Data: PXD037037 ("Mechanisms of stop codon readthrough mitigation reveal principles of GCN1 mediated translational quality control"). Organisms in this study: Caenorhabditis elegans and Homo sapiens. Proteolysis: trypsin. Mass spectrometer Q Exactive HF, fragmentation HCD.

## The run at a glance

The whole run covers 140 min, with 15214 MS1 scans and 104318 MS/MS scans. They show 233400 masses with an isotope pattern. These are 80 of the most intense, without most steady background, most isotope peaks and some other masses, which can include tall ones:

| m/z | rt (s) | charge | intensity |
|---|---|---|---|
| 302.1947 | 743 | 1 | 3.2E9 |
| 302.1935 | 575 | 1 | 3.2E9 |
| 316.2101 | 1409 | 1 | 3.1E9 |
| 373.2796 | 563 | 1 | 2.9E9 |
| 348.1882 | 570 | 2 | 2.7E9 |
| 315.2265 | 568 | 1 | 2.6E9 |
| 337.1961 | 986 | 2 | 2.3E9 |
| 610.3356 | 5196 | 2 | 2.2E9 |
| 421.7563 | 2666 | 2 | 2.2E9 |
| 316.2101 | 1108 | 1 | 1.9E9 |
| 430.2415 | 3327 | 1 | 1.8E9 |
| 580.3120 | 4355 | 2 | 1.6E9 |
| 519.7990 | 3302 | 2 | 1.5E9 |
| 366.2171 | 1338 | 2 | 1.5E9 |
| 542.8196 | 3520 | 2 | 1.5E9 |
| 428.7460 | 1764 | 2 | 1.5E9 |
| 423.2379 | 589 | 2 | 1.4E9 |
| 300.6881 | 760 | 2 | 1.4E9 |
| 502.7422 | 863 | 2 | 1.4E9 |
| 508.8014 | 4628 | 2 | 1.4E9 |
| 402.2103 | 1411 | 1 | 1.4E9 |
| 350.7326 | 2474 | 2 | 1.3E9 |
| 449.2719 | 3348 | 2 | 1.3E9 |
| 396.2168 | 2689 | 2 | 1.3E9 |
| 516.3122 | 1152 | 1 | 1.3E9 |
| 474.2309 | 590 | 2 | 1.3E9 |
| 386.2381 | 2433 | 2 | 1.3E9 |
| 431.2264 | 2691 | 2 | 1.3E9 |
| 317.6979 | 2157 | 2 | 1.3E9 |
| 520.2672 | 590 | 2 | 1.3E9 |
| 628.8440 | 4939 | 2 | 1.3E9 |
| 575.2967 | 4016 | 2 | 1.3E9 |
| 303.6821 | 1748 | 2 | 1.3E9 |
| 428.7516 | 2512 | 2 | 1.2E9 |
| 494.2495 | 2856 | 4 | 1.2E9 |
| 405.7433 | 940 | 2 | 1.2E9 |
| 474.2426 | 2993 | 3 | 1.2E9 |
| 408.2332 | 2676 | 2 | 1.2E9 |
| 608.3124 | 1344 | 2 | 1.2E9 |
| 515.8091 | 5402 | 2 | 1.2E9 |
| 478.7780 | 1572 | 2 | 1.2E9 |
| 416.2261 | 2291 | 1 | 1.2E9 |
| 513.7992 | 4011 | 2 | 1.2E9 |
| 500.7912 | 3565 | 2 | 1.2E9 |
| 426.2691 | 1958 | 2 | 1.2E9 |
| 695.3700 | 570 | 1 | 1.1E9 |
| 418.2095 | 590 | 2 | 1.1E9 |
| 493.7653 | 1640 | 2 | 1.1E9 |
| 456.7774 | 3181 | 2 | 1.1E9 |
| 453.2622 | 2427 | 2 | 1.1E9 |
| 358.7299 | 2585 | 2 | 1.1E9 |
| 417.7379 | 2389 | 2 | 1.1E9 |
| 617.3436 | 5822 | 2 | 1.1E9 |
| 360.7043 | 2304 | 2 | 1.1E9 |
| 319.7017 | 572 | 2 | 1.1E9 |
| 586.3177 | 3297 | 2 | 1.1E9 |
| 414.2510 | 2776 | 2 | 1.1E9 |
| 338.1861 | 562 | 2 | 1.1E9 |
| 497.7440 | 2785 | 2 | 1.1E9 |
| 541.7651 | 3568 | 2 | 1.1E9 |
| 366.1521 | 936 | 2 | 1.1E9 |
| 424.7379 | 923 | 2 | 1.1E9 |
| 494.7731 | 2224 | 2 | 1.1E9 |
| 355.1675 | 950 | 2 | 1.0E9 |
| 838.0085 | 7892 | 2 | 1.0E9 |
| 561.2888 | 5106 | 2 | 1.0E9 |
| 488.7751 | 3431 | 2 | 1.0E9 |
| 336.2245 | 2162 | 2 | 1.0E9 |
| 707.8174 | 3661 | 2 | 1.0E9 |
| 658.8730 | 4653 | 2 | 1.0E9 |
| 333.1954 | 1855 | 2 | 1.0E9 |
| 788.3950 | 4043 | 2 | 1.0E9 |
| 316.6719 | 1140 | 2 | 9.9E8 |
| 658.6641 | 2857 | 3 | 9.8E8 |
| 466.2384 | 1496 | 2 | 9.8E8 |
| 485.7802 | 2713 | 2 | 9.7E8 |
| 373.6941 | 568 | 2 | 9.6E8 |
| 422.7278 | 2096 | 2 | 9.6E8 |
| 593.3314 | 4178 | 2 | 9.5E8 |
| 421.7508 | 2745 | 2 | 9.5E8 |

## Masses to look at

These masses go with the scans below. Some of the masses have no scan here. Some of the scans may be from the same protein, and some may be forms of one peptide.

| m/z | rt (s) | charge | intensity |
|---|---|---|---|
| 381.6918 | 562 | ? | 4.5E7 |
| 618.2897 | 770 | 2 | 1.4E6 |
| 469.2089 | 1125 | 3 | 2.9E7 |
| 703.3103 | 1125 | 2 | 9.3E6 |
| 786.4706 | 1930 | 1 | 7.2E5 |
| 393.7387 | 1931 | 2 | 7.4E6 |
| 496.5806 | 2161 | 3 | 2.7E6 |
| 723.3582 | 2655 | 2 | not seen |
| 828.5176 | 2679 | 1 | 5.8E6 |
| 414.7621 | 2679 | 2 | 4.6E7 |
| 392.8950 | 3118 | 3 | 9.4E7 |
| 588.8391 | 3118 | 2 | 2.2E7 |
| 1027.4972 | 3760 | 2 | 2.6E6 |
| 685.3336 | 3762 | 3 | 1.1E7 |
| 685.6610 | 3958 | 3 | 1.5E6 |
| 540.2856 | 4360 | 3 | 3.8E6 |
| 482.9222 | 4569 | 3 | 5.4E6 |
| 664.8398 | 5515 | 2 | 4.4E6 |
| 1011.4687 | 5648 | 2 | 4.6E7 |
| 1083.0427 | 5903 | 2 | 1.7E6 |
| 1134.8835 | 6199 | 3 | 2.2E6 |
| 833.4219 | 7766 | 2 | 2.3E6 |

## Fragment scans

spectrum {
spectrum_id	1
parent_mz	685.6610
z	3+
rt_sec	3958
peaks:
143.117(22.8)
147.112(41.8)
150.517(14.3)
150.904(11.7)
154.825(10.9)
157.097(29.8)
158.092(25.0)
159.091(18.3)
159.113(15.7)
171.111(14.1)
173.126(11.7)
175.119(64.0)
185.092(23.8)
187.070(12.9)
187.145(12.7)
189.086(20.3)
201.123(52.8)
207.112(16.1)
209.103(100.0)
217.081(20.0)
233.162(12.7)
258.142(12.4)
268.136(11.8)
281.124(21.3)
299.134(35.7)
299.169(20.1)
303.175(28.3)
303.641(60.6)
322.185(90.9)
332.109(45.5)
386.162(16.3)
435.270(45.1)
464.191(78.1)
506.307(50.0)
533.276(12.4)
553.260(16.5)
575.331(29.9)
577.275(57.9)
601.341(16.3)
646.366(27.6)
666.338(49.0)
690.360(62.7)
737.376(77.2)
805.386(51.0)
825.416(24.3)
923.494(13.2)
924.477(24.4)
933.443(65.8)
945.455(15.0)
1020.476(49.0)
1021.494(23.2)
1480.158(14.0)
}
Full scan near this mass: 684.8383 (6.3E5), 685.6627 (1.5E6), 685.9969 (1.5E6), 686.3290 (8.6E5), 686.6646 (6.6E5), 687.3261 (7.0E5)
Ion assignments: y1 at 175.119; y3 at 464.191; y4 at 577.275; y5 at 690.360; y6 at 805.386; y8 at 933.443; y9 at 1020.476; b2 at 209.103; b3 at 322.185; b4 at 435.270; b5 at 506.307; b6 at 666.338; b7 at 737.376; y1-NH3 at 158.092; b11-NH3^2 at 553.260; internal-PS-CO at 157.097; internal-PS at 185.092; internal-AD at 187.070; internal-PSN-H2O at 281.124; internal-PSN at 299.134
Interpretation: AHILAC(cam)APSNSGADLLC(cam)Q(deam)R
Match confidence: 99%
Next best: none in contention

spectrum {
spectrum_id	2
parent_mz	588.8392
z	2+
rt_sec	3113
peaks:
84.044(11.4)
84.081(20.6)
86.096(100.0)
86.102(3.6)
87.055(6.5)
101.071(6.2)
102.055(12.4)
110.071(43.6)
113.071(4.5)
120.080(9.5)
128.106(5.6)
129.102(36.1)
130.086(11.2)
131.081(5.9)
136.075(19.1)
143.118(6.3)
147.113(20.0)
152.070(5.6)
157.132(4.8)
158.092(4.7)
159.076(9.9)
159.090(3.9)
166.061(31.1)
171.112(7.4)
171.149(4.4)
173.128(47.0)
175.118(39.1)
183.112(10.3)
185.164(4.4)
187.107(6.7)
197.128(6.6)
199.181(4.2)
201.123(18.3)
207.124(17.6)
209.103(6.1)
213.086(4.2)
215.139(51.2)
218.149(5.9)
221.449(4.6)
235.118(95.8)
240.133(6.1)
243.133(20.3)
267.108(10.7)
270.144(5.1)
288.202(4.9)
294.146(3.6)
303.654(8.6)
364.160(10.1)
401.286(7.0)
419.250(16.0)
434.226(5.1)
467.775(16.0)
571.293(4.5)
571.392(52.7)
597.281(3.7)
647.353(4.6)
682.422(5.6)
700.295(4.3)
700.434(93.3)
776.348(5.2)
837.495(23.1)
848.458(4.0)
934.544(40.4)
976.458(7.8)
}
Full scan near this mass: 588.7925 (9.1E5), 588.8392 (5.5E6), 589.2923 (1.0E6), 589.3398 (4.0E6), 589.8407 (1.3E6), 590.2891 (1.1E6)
Ion assignments: y1 at 175.118; y2 at 288.202; y3 at 401.286; y5 at 571.392; y6 at 700.434; y7 at 837.495; y7^2 at 419.250; y8 at 934.544; y8^2 at 467.775; b2 at 243.133; y1-NH3 at 158.092; y6-H2O at 682.422; a2 at 215.139; internal-GL-CO at 143.118; internal-GL at 171.112; internal-PH-CO at 207.124; internal-PH at 235.118; internal-HE at 267.108; internal-EPH at 364.160; internal-PHEGLL at 647.353; imm E-H2O at 84.044; imm L/I at 86.096; imm E at 102.055; imm H at 110.071
Interpretation: LEPHEGLLLR
Match confidence: 99%
Next best: none in contention

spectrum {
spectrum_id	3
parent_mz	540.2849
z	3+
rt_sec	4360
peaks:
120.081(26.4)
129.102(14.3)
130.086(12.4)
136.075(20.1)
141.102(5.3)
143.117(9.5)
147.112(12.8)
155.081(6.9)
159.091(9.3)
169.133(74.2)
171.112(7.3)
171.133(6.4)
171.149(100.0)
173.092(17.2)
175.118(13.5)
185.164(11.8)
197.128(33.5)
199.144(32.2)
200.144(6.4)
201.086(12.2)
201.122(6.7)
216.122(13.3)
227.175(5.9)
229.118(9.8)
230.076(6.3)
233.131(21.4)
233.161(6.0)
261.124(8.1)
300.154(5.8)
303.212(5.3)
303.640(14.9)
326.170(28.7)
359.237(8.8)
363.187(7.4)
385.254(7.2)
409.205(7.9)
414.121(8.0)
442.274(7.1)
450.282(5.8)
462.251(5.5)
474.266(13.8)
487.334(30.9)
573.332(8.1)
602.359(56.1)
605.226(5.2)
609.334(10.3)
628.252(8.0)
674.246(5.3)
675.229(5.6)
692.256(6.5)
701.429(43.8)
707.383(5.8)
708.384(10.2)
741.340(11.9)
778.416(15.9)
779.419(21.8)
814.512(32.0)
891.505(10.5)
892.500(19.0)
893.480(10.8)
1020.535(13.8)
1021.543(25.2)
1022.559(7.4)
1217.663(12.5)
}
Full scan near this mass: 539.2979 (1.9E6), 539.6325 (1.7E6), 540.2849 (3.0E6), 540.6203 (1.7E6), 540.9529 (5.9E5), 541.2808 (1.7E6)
Ion assignments: y1 at 147.112; y2 at 303.212; y4 at 487.334; y5 at 602.359; y6 at 701.429; y7 at 814.512; b2 at 261.124; b5 at 605.226; b6 at 692.256; y1-H2O at 129.102; y1-NH3 at 130.086; b2-CH4SO at 197.128; b6-CH4SO at 628.252; b6-H2O at 674.246; b6-NH3 at 675.229; b7-CH4SO at 741.340; a2 at 233.131; internal-DAI at 300.154
Interpretation: M(ox)LDNDSILVDAIRK
Match confidence: 99%
Next best: none in contention

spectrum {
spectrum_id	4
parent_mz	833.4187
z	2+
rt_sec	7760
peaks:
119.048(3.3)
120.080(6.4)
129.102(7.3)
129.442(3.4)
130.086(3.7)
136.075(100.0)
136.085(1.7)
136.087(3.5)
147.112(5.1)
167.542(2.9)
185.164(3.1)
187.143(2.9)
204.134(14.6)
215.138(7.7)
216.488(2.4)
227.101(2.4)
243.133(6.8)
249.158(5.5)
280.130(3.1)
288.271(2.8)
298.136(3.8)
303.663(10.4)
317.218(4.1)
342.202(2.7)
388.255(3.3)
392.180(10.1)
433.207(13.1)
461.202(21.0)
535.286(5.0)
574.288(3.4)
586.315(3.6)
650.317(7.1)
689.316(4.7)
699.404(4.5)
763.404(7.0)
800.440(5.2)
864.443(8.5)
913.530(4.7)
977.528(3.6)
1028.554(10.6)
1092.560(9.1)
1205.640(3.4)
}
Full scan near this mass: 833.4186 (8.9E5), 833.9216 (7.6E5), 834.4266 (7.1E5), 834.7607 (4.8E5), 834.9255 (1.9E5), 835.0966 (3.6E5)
Ion assignments: y1 at 147.112; y2 at 204.134; y3 at 317.218; y4 at 388.255; y5 at 535.286; y6 at 650.317; y7 at 763.404; y8 at 864.443; y9 at 977.528; y10 at 1092.560; y11 at 1205.640; b3 at 298.136; b4 at 461.202; b5 at 574.288; b6 at 689.316; y1-H2O at 129.102; y1-NH3 at 130.086; y6-CH4SO at 586.315; y7-CH4SO at 699.404; y9-CH4SO at 913.530; y10-CH4SO at 1028.554; b3-H2O at 280.130; a4 at 433.207; internal-LT-CO at 187.143; internal-LT at 215.138; internal-LDL at 342.202; internal-YLD at 392.180; imm Y at 136.075
Interpretation: (pyro)-QSVYLDLTLDM(ox)ALGK
Match confidence: 99%
Next best: none in contention

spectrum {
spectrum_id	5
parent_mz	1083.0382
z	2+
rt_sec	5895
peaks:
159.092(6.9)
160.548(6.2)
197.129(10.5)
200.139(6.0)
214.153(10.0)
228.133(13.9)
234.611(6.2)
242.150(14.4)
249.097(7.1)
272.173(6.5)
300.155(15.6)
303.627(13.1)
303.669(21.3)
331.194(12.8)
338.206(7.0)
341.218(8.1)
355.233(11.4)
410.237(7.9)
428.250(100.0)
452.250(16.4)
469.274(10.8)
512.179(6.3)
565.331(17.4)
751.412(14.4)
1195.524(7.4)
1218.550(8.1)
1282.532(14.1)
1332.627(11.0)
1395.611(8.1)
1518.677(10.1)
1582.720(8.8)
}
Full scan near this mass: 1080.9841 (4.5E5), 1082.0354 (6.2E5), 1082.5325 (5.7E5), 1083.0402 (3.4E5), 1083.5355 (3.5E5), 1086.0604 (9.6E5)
Ion assignments: y3 at 331.194; y4 at 428.250; y11 at 1195.524; y12 at 1282.532; y13 at 1395.611; b2 at 242.150; b3 at 355.233; b4 at 469.274; y4-H2O at 410.237; y12-CH4SO at 1218.550; b3-NH3 at 338.206; b4-NH3 at 452.250; b5-NH3 at 565.331; b6-NH3 at 751.412; a2 at 214.153; internal-LN-CO at 200.139; internal-LN at 228.133; internal-LLN at 341.218; imm W at 159.092
Interpretation: QLLNLWISDTM(ox)SSTEPPSK isolated at M+2
Match confidence: 90%
Next best: none in contention

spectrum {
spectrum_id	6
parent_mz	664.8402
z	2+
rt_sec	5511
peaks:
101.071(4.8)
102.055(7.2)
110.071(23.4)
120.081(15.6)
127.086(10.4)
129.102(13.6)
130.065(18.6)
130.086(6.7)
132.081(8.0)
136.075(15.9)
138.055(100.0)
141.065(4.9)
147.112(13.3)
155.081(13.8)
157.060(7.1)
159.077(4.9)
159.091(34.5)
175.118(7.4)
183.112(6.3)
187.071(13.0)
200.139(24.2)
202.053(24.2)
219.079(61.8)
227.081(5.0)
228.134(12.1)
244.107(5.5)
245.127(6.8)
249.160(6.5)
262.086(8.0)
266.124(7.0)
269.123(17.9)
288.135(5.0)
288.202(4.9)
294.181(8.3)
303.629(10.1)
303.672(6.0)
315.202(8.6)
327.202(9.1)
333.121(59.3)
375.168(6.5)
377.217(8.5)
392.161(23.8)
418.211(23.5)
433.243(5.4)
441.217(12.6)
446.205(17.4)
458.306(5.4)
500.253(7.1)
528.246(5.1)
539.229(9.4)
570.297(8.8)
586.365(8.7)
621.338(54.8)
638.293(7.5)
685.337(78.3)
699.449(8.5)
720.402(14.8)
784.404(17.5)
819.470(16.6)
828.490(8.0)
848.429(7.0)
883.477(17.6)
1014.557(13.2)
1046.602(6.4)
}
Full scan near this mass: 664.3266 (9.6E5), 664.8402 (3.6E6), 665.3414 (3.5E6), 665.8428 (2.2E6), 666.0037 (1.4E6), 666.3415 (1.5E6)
Ion assignments: y1 at 147.112; y2 at 294.181; y3 at 441.217; y5 at 685.337; y6 at 784.404; y7 at 883.477; b2 at 219.079; b3 at 333.121; b4 at 446.205; y1-H2O at 129.102; y1-NH3 at 130.086; y3-CH4SO at 377.217; y5-CH4SO at 621.338; y6-CH4SO at 720.402; y7-CH4SO at 819.470; y9-CH4SO at 1046.602; b2-CH4SO at 155.081; b3-CH4SO at 269.123; b5-NH3 at 528.246; a4 at 418.211; internal-NIV at 327.202; internal-M(ox)NI at 375.168; internal-PFM(ox) at 392.161; internal-PFM(ox)F at 539.229; imm F at 120.081
Interpretation: AM(ox)NIVVPFM(ox)FK
Match confidence: 99%
Next best: none in contention

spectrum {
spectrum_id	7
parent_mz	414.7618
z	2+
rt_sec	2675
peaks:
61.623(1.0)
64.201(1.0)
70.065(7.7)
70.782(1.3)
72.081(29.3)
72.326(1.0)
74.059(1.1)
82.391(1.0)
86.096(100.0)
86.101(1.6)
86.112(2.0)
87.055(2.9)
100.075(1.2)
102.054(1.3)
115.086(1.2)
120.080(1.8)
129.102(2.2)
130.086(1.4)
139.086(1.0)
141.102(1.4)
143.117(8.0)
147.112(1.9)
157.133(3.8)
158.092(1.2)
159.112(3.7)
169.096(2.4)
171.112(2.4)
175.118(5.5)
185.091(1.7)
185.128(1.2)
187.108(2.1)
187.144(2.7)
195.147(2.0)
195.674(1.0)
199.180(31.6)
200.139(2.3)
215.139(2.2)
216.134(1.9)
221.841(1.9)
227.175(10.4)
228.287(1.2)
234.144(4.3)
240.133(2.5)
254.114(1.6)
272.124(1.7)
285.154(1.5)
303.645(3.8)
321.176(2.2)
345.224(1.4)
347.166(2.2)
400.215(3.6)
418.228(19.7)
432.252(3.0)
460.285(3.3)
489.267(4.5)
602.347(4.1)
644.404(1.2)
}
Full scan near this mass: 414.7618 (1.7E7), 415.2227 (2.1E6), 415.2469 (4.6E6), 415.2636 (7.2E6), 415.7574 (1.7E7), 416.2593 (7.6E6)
Ion assignments: y1 at 147.112; y2 at 234.144; y3 at 321.176; y4 at 418.228; y5 at 489.267; y6 at 602.347; b2 at 227.175; y1-H2O at 129.102; y1-NH3 at 130.086; y2-H2O at 216.134; y4-H2O at 400.215; a2 at 199.180; internal-AP-CO at 141.102; internal-LA-CO at 157.133; internal-AP at 169.096; internal-PS at 185.091; internal-LA at 185.128; internal-PSS-H2O at 254.114; internal-PSS at 272.124; imm P at 70.065; imm L/I at 86.096
Interpretation: LLLAPSSK
Match confidence: 99%
Next best: none in contention

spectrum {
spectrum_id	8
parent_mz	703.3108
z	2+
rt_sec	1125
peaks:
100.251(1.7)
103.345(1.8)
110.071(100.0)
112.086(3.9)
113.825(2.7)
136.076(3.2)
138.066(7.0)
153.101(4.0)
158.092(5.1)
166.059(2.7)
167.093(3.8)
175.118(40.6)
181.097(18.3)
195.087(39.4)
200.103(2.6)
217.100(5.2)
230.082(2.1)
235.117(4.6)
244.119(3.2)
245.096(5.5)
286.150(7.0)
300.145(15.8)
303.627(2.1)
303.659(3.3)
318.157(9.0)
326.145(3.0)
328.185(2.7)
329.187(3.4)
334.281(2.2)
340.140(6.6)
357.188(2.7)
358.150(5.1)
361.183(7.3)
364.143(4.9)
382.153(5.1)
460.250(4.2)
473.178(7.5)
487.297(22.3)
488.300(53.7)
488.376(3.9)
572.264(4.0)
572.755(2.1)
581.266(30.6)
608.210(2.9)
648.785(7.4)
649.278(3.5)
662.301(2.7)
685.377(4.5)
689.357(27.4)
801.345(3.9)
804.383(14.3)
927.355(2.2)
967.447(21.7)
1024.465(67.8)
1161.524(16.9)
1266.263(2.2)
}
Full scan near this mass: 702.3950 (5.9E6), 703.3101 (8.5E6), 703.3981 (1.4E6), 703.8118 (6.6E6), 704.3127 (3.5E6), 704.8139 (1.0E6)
Ion assignments: y1 at 175.118; y3 at 361.183; y4 at 460.250; y6 at 689.357; y7 at 804.383; y8 at 967.447; y9 at 1024.465; y10 at 1161.524; y10^2 at 581.266; b2 at 245.096; b3 at 382.153; y1-NH3 at 158.092; y2-H2O at 286.150; y10-H2O^2 at 572.264; y10-NH3^2 at 572.755; b2-CH4SO at 181.097; b3-CH4SO at 318.157; b3-H2O at 364.143; a2 at 217.100; internal-HG-CO at 167.093; internal-HG at 195.087; internal-PH at 235.117; internal-HGY at 358.150; internal-HGYD at 473.178; imm H at 110.071; imm R-NH3 at 112.086; imm Y at 136.076
Interpretation: M(ox)PHGYDTQVGER
Match confidence: 99%
Next best: none in contention

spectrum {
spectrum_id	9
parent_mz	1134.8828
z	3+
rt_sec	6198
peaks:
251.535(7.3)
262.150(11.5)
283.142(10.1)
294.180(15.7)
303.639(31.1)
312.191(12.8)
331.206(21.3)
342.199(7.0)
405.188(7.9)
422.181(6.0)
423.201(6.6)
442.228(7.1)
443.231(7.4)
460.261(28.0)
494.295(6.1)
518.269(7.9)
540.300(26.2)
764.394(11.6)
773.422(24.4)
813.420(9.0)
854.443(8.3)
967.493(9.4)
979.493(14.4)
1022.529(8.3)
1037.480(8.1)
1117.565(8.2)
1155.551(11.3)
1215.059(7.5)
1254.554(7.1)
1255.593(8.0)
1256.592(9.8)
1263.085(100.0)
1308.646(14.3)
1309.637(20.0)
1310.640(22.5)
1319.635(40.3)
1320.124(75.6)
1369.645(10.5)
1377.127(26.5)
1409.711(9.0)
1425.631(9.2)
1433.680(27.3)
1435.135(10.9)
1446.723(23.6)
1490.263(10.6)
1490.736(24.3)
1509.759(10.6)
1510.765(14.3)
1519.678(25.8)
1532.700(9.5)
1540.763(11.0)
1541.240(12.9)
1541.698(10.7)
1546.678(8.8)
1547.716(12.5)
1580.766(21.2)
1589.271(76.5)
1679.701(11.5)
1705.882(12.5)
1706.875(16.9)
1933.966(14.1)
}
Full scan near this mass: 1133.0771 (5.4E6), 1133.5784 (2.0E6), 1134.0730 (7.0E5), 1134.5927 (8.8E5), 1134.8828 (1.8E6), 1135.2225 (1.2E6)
Ion assignments: y3 at 460.261; y6 at 773.422; y21^2 at 1263.085; y22^2 at 1319.635; y23^2 at 1377.127; y24^2 at 1433.680; y26^2 at 1540.763; y27^2 at 1589.271; b4 at 423.201; b7 at 764.394; y3-NH3 at 443.231; y21-NH3^2 at 1254.554; y22-H2O^2 at 1310.640; y27-NH3^2 at 1580.766; b4-H2O at 405.188; b5-H2O at 518.269; b27-NH3^2 at 1541.240; internal-PTI-H2O at 294.180; internal-PTI at 312.191; internal-ILD at 342.199; internal-ELQA at 442.228; internal-PTILD at 540.300
Interpretation: SHPTILDIPNQLYYEGELQAC(cam)ADVVDRER isolated at M+1
Match confidence: 90%
Next best: none in contention

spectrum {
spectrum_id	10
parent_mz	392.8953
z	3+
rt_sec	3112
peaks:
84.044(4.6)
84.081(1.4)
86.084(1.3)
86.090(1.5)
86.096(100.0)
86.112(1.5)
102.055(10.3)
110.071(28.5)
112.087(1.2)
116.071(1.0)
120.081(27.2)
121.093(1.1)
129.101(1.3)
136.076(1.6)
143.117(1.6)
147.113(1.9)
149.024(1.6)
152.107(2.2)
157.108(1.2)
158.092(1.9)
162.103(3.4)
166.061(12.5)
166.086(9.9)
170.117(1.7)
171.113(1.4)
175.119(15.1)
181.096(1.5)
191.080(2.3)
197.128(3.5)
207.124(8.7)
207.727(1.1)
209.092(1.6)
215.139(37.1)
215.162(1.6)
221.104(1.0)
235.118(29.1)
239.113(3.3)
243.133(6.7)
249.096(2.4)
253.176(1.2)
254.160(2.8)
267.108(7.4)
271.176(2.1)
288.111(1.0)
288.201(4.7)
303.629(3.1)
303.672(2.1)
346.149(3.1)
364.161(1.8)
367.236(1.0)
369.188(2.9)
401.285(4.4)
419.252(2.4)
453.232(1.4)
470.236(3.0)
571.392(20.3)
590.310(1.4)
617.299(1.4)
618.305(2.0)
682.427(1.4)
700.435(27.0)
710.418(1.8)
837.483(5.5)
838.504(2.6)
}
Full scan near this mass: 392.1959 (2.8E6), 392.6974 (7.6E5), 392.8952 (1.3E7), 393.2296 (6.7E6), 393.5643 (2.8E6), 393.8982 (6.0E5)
The same neutral mass as scan 2, at another charge and at about the same time. Shared peaks include scan 2's b2, y1, y2, y3, y5, y6, y7 and y7^2.
Ion assignments: y1 at 175.119; y2 at 288.201; y3 at 401.285; y5 at 571.392; y6 at 700.435; y7 at 837.483; y7^2 at 419.252; b2 at 243.133; y1-H2O at 157.108; y1-NH3 at 158.092; y2-NH3 at 271.176; y6-H2O at 682.427; a2 at 215.139; internal-GL-CO at 143.117; internal-GL at 171.113; internal-PH-CO at 207.124; internal-PH at 235.118; internal-HE-CO at 239.113; internal-HE-H2O at 249.096; internal-HE at 267.108; internal-EPH-H2O at 346.149; internal-EPH at 364.161; imm E-H2O at 84.044; imm L/I at 86.096; imm E at 102.055; imm H at 110.071; imm R-NH3 at 112.087
Interpretation: LEPHEGLLLR
Match confidence: 99%
Next best: none in contention

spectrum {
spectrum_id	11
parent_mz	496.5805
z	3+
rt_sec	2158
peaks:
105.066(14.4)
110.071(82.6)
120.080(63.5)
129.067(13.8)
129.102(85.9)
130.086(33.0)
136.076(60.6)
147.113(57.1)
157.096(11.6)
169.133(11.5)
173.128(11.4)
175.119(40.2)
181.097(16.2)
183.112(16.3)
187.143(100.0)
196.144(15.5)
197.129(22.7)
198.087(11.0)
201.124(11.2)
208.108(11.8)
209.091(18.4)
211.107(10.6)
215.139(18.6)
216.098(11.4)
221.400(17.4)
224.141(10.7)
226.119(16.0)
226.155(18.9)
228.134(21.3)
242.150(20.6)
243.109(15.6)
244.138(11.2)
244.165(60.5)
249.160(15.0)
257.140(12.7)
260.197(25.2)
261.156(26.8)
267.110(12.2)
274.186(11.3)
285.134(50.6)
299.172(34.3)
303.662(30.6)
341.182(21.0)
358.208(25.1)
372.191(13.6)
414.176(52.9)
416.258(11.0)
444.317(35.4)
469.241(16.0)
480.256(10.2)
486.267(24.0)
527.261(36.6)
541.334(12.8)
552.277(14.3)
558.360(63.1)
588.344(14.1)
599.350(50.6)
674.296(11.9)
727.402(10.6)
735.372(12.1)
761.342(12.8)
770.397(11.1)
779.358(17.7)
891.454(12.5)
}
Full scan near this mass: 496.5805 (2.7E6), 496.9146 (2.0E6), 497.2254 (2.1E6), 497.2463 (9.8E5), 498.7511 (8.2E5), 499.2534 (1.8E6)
Ion assignments: y1 at 147.113; y2 at 244.165; y3 at 358.208; y4 at 486.267; y5 at 599.350; y6 at 727.402; b2 at 285.134; b3 at 414.176; b4 at 527.261; b5 at 674.296; y1-H2O at 129.102; y1-NH3 at 130.086; y2-H2O at 226.155; y3-NH3 at 341.182; y4-NH3 at 469.241; a2 at 257.140; imm H at 110.071; imm F at 120.080
Interpretation: FHELM(ox)SQLQNPK
Match confidence: 99%
Next best: none in contention

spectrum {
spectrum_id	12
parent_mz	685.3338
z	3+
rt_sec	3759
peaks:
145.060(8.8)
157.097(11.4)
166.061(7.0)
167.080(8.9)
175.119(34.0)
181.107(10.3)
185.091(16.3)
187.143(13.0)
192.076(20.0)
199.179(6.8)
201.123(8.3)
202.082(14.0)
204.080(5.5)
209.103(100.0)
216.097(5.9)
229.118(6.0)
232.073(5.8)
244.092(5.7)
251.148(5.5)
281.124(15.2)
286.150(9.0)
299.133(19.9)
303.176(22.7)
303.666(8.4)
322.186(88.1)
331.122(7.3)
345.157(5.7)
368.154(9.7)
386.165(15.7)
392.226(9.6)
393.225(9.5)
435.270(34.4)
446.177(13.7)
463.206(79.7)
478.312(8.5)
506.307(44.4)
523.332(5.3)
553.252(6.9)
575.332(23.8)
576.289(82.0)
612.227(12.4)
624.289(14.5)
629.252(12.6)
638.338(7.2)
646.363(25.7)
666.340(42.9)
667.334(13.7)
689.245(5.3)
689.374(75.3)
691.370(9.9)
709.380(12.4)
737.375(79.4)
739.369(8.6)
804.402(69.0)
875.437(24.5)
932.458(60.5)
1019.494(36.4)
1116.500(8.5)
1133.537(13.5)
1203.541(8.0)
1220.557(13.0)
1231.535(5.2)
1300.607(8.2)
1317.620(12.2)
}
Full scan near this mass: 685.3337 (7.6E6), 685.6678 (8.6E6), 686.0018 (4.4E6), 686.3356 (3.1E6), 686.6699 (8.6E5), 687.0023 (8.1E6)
Relative to scan 1, this peptide measures about 0.98 Da lighter. Shared peaks include that scan's b2, b3, b4, b5, b6, b7 and y1. Moved by the same mass: scan 1's y3 to 463.206, y4 to 576.289, y5 to 689.374, y6 to 804.402, y8 to 932.458.
Ion assignments: y1 at 175.119; y2 at 303.176; y3 at 463.206; y4 at 576.289; y5 at 689.374; y6 at 804.402; y7 at 875.437; y8 at 932.458; y9 at 1019.494; y10 at 1133.537; y11 at 1220.557; y12 at 1317.620; b2 at 209.103; b3 at 322.186; b4 at 435.270; b5 at 506.307; b6 at 666.340; b7 at 737.375; y2-NH3 at 286.150; y3-NH3 at 446.177; y10-NH3 at 1116.500; y11-NH3 at 1203.541; b11-NH3^2 at 553.252; a2 at 181.107; a5 at 478.312; a6 at 638.338; a7 at 709.380; internal-SG at 145.060; internal-PS-CO at 157.097; internal-PS-H2O at 167.080; internal-PS at 185.091; internal-DL-CO at 201.123; internal-SN at 202.082; internal-AC(cam)-CO at 204.080; internal-SGA at 216.097; internal-DL at 229.118; internal-AC(cam) at 232.073; internal-GAD at 244.092; internal-HI at 251.148; internal-PSN-H2O at 281.124; internal-PSN at 299.133; internal-SGAD at 331.122; internal-LAC(cam) at 345.157; internal-PSNS at 386.165
Interpretation: AHILAC(cam)APSNSGADLLC(cam)QR
Match confidence: 99%
Next best: none in contention

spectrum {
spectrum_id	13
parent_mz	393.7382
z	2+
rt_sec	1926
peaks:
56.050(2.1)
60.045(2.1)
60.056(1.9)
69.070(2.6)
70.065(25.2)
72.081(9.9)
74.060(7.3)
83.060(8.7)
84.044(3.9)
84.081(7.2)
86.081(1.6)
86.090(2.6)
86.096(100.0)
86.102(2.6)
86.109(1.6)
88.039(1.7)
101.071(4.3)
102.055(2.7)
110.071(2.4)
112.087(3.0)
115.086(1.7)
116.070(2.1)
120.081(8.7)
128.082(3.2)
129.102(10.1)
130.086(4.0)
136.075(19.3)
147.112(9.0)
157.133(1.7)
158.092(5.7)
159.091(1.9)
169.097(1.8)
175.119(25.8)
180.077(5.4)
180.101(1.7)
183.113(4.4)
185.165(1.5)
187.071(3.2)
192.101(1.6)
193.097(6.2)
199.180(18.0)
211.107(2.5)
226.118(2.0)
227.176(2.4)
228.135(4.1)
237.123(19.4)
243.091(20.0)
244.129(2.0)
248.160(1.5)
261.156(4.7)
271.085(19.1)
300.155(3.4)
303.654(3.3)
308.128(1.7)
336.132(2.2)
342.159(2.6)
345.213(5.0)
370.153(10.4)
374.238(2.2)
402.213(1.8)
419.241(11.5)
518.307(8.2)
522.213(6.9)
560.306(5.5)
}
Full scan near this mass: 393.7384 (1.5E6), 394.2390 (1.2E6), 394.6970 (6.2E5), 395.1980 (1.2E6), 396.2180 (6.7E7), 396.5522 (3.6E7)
Ion assignments: y1 at 147.112; y2 at 261.156; y3 at 374.238; y5 at 560.306; b2 at 227.176; y1-H2O at 129.102; y1-NH3 at 130.086; y2-NH3 at 244.129; a2 at 199.180; internal-IGE at 300.155; imm E-H2O at 84.044; imm K-NH3 at 84.081; imm L/I at 86.096; imm E at 102.055
Interpretation: IIGELNK
Match confidence: 85%
Next best: none in contention

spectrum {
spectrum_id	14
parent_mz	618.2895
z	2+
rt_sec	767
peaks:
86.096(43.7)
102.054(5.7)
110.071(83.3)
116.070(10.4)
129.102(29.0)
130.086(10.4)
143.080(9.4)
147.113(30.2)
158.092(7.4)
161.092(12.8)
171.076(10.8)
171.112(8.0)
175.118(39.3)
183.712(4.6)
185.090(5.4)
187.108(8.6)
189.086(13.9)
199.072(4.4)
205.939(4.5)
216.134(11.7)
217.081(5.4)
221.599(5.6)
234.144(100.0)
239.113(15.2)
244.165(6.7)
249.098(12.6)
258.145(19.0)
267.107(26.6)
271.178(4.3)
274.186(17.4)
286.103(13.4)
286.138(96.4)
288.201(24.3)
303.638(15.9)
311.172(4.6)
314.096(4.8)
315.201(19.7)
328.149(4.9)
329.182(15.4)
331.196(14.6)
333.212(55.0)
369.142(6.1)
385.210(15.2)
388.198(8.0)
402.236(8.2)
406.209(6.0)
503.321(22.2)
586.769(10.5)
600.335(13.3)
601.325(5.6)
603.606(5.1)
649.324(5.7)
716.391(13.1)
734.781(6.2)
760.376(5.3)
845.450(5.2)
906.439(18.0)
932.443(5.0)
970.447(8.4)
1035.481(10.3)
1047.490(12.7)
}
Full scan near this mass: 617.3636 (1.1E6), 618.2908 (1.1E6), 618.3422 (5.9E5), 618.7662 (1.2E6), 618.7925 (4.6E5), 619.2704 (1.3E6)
Ion assignments: y1 at 147.113; y3 at 315.201; y4 at 402.236; y7 at 716.391; y10 at 1047.490; b2 at 189.086; y1-H2O at 129.102; y1-NH3 at 130.086; y4-NH3 at 385.210; b2-H2O at 171.076; b3-H2O at 286.103; a2 at 161.092; imm E at 102.054
Interpretation: STDSEVSQSPAK
Match confidence: 95%
Next best: none in contention

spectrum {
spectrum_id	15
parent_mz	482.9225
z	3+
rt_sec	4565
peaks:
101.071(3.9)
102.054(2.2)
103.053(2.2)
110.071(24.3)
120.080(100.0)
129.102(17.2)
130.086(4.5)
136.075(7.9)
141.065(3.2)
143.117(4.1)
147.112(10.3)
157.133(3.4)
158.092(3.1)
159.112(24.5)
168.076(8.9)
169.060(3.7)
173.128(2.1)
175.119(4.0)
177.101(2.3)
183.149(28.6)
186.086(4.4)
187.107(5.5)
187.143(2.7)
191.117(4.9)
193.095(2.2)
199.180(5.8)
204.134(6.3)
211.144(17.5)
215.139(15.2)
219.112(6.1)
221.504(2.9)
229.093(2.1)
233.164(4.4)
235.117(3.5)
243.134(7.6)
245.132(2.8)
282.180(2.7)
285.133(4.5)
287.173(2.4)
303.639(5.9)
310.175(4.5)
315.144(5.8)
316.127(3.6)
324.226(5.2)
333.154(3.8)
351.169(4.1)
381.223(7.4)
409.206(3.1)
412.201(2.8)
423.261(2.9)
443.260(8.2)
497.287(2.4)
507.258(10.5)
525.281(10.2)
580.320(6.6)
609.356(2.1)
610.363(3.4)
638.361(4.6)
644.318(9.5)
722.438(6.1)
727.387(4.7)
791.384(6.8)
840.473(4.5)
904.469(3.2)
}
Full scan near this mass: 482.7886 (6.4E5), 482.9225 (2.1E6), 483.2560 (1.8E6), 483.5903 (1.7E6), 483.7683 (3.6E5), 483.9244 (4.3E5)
Ion assignments: y1 at 147.112; y2 at 204.134; y3 at 351.169; y5 at 507.258; y6 at 644.318; y7 at 791.384; y8 at 904.469; b2 at 186.086; b3 at 333.154; y1-H2O at 129.102; y1-NH3 at 130.086; y2-NH3 at 187.107; y3-CH4SO at 287.173; y5-CH4SO at 443.260; y6-CH4SO at 580.320; y7-CH4SO at 727.387; y8-CH4SO at 840.473; b2-H2O at 168.076; b2-NH3 at 169.060; b3-H2O at 315.144; b3-NH3 at 316.127; b4-H2O at 412.201; b5-H2O at 525.281; b6-H2O at 638.361; a1 at 101.071; a2 at 158.092; internal-PI-CO at 183.149; internal-PI at 211.144; internal-FH at 285.133; internal-PII at 324.226; imm H at 110.071; imm F at 120.080
Interpretation: QGFPIIFHGVM(ox)GK
Match confidence: 99%
Next best: none in contention

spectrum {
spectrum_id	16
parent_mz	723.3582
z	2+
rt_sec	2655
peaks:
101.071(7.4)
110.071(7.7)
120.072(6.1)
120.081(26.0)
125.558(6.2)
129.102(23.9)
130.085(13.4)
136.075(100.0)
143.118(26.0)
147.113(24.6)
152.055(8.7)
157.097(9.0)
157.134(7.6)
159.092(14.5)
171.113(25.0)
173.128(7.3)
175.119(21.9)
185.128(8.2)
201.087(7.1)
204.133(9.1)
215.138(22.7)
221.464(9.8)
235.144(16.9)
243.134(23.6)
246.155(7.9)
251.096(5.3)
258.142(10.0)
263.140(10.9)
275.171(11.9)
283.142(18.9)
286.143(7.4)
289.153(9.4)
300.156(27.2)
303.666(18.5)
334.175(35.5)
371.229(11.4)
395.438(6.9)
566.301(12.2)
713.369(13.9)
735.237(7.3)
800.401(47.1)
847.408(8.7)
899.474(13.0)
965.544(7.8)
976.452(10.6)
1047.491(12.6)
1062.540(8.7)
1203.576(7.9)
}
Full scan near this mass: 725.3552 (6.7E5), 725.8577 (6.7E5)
Ion assignments: y1 at 147.113; y2 at 275.171; y7 at 847.408; y8 at 976.452; y9 at 1047.491; y11 at 1203.576; b2 at 243.134; b3 at 300.156; y1-H2O at 129.102; y1-NH3 at 130.085; y2-NH3 at 258.142; y3-NH3 at 371.229; a2 at 215.138; imm Q at 101.071
Interpretation: LEGVAEETDNLQK
Match confidence: 99%
Next best: none in contention

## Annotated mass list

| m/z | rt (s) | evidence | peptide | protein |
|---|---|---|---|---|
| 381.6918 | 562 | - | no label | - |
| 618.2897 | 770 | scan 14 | STDSEVSQSPAK | CNOT3 |
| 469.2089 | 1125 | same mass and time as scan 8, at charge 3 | M(ox)PHGYDTQVGER | ABCB7 |
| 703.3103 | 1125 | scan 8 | M(ox)PHGYDTQVGER | ABCB7 |
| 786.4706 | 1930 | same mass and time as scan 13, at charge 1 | IIGELNK | GTPBP10 |
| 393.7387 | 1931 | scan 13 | IIGELNK | GTPBP10 |
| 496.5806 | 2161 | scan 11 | FHELM(ox)SQLQNPK | GTPBP10 |
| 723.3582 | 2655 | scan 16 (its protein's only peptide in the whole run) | LEGVAEETDNLQK | LAMA1 (rests on one peptide) |
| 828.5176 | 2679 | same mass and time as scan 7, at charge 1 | LLLAPSSK | MOV10 |
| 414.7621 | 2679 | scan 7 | LLLAPSSK | MOV10 |
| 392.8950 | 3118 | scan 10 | LEPHEGLLLR | SLC3A2 |
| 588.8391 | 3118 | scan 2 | LEPHEGLLLR | SLC3A2 |
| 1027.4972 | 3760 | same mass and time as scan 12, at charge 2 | AHILAC(cam)APSNSGADLLC(cam)QR | MOV10 |
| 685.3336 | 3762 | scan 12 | AHILAC(cam)APSNSGADLLC(cam)QR | MOV10 |
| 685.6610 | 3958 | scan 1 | AHILAC(cam)APSNSGADLLC(cam)Q(deam)R | MOV10 |
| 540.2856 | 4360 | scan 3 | M(ox)LDNDSILVDAIRK | CNOT3 |
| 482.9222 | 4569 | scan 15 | QGFPIIFHGVM(ox)GK | MOV10 |
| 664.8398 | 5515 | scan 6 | AM(ox)NIVVPFM(ox)FK | ABCB7 |
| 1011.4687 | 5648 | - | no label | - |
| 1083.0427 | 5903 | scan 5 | QLLNLWISDTM(ox)SSTEPPSK isolated at M+2 | GTPBP10 |
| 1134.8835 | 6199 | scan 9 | SHPTILDIPNQLYYEGELQAC(cam)ADVVDRER isolated at M+1 | MOV10 |
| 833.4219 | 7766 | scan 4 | (pyro)-QSVYLDLTLDM(ox)ALGK | MRPL1 |

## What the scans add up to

- Scans 1, 7, 9, 12 and 15: 4 peptides of Helicase MOV-10 (MOV10, Q9HCE1, Homo sapiens). These scans cover residues 548-566, 734-762, 772-784 and 809-816 of its 1003 residues.
- Scans 3 and 14: 2 peptides of CCR4-NOT transcription complex subunit 3 (CNOT3, O75175, Homo sapiens). These scans cover residues 189-202 and 291-302 of its 753 residues.
- Scans 5, 11 and 13: 3 peptides of GTP-binding protein 10 (GTPBP10, A4D1E9, Homo sapiens). These scans cover residues 105-111, 289-300 and 358-376 of its 387 residues.
- Scans 6 and 8: 2 peptides of Iron-sulfur clusters transporter ABCB7, mitochondrial (ABCB7, O75027, Homo sapiens). These scans cover residues 152-162 and 594-605 of its 752 residues.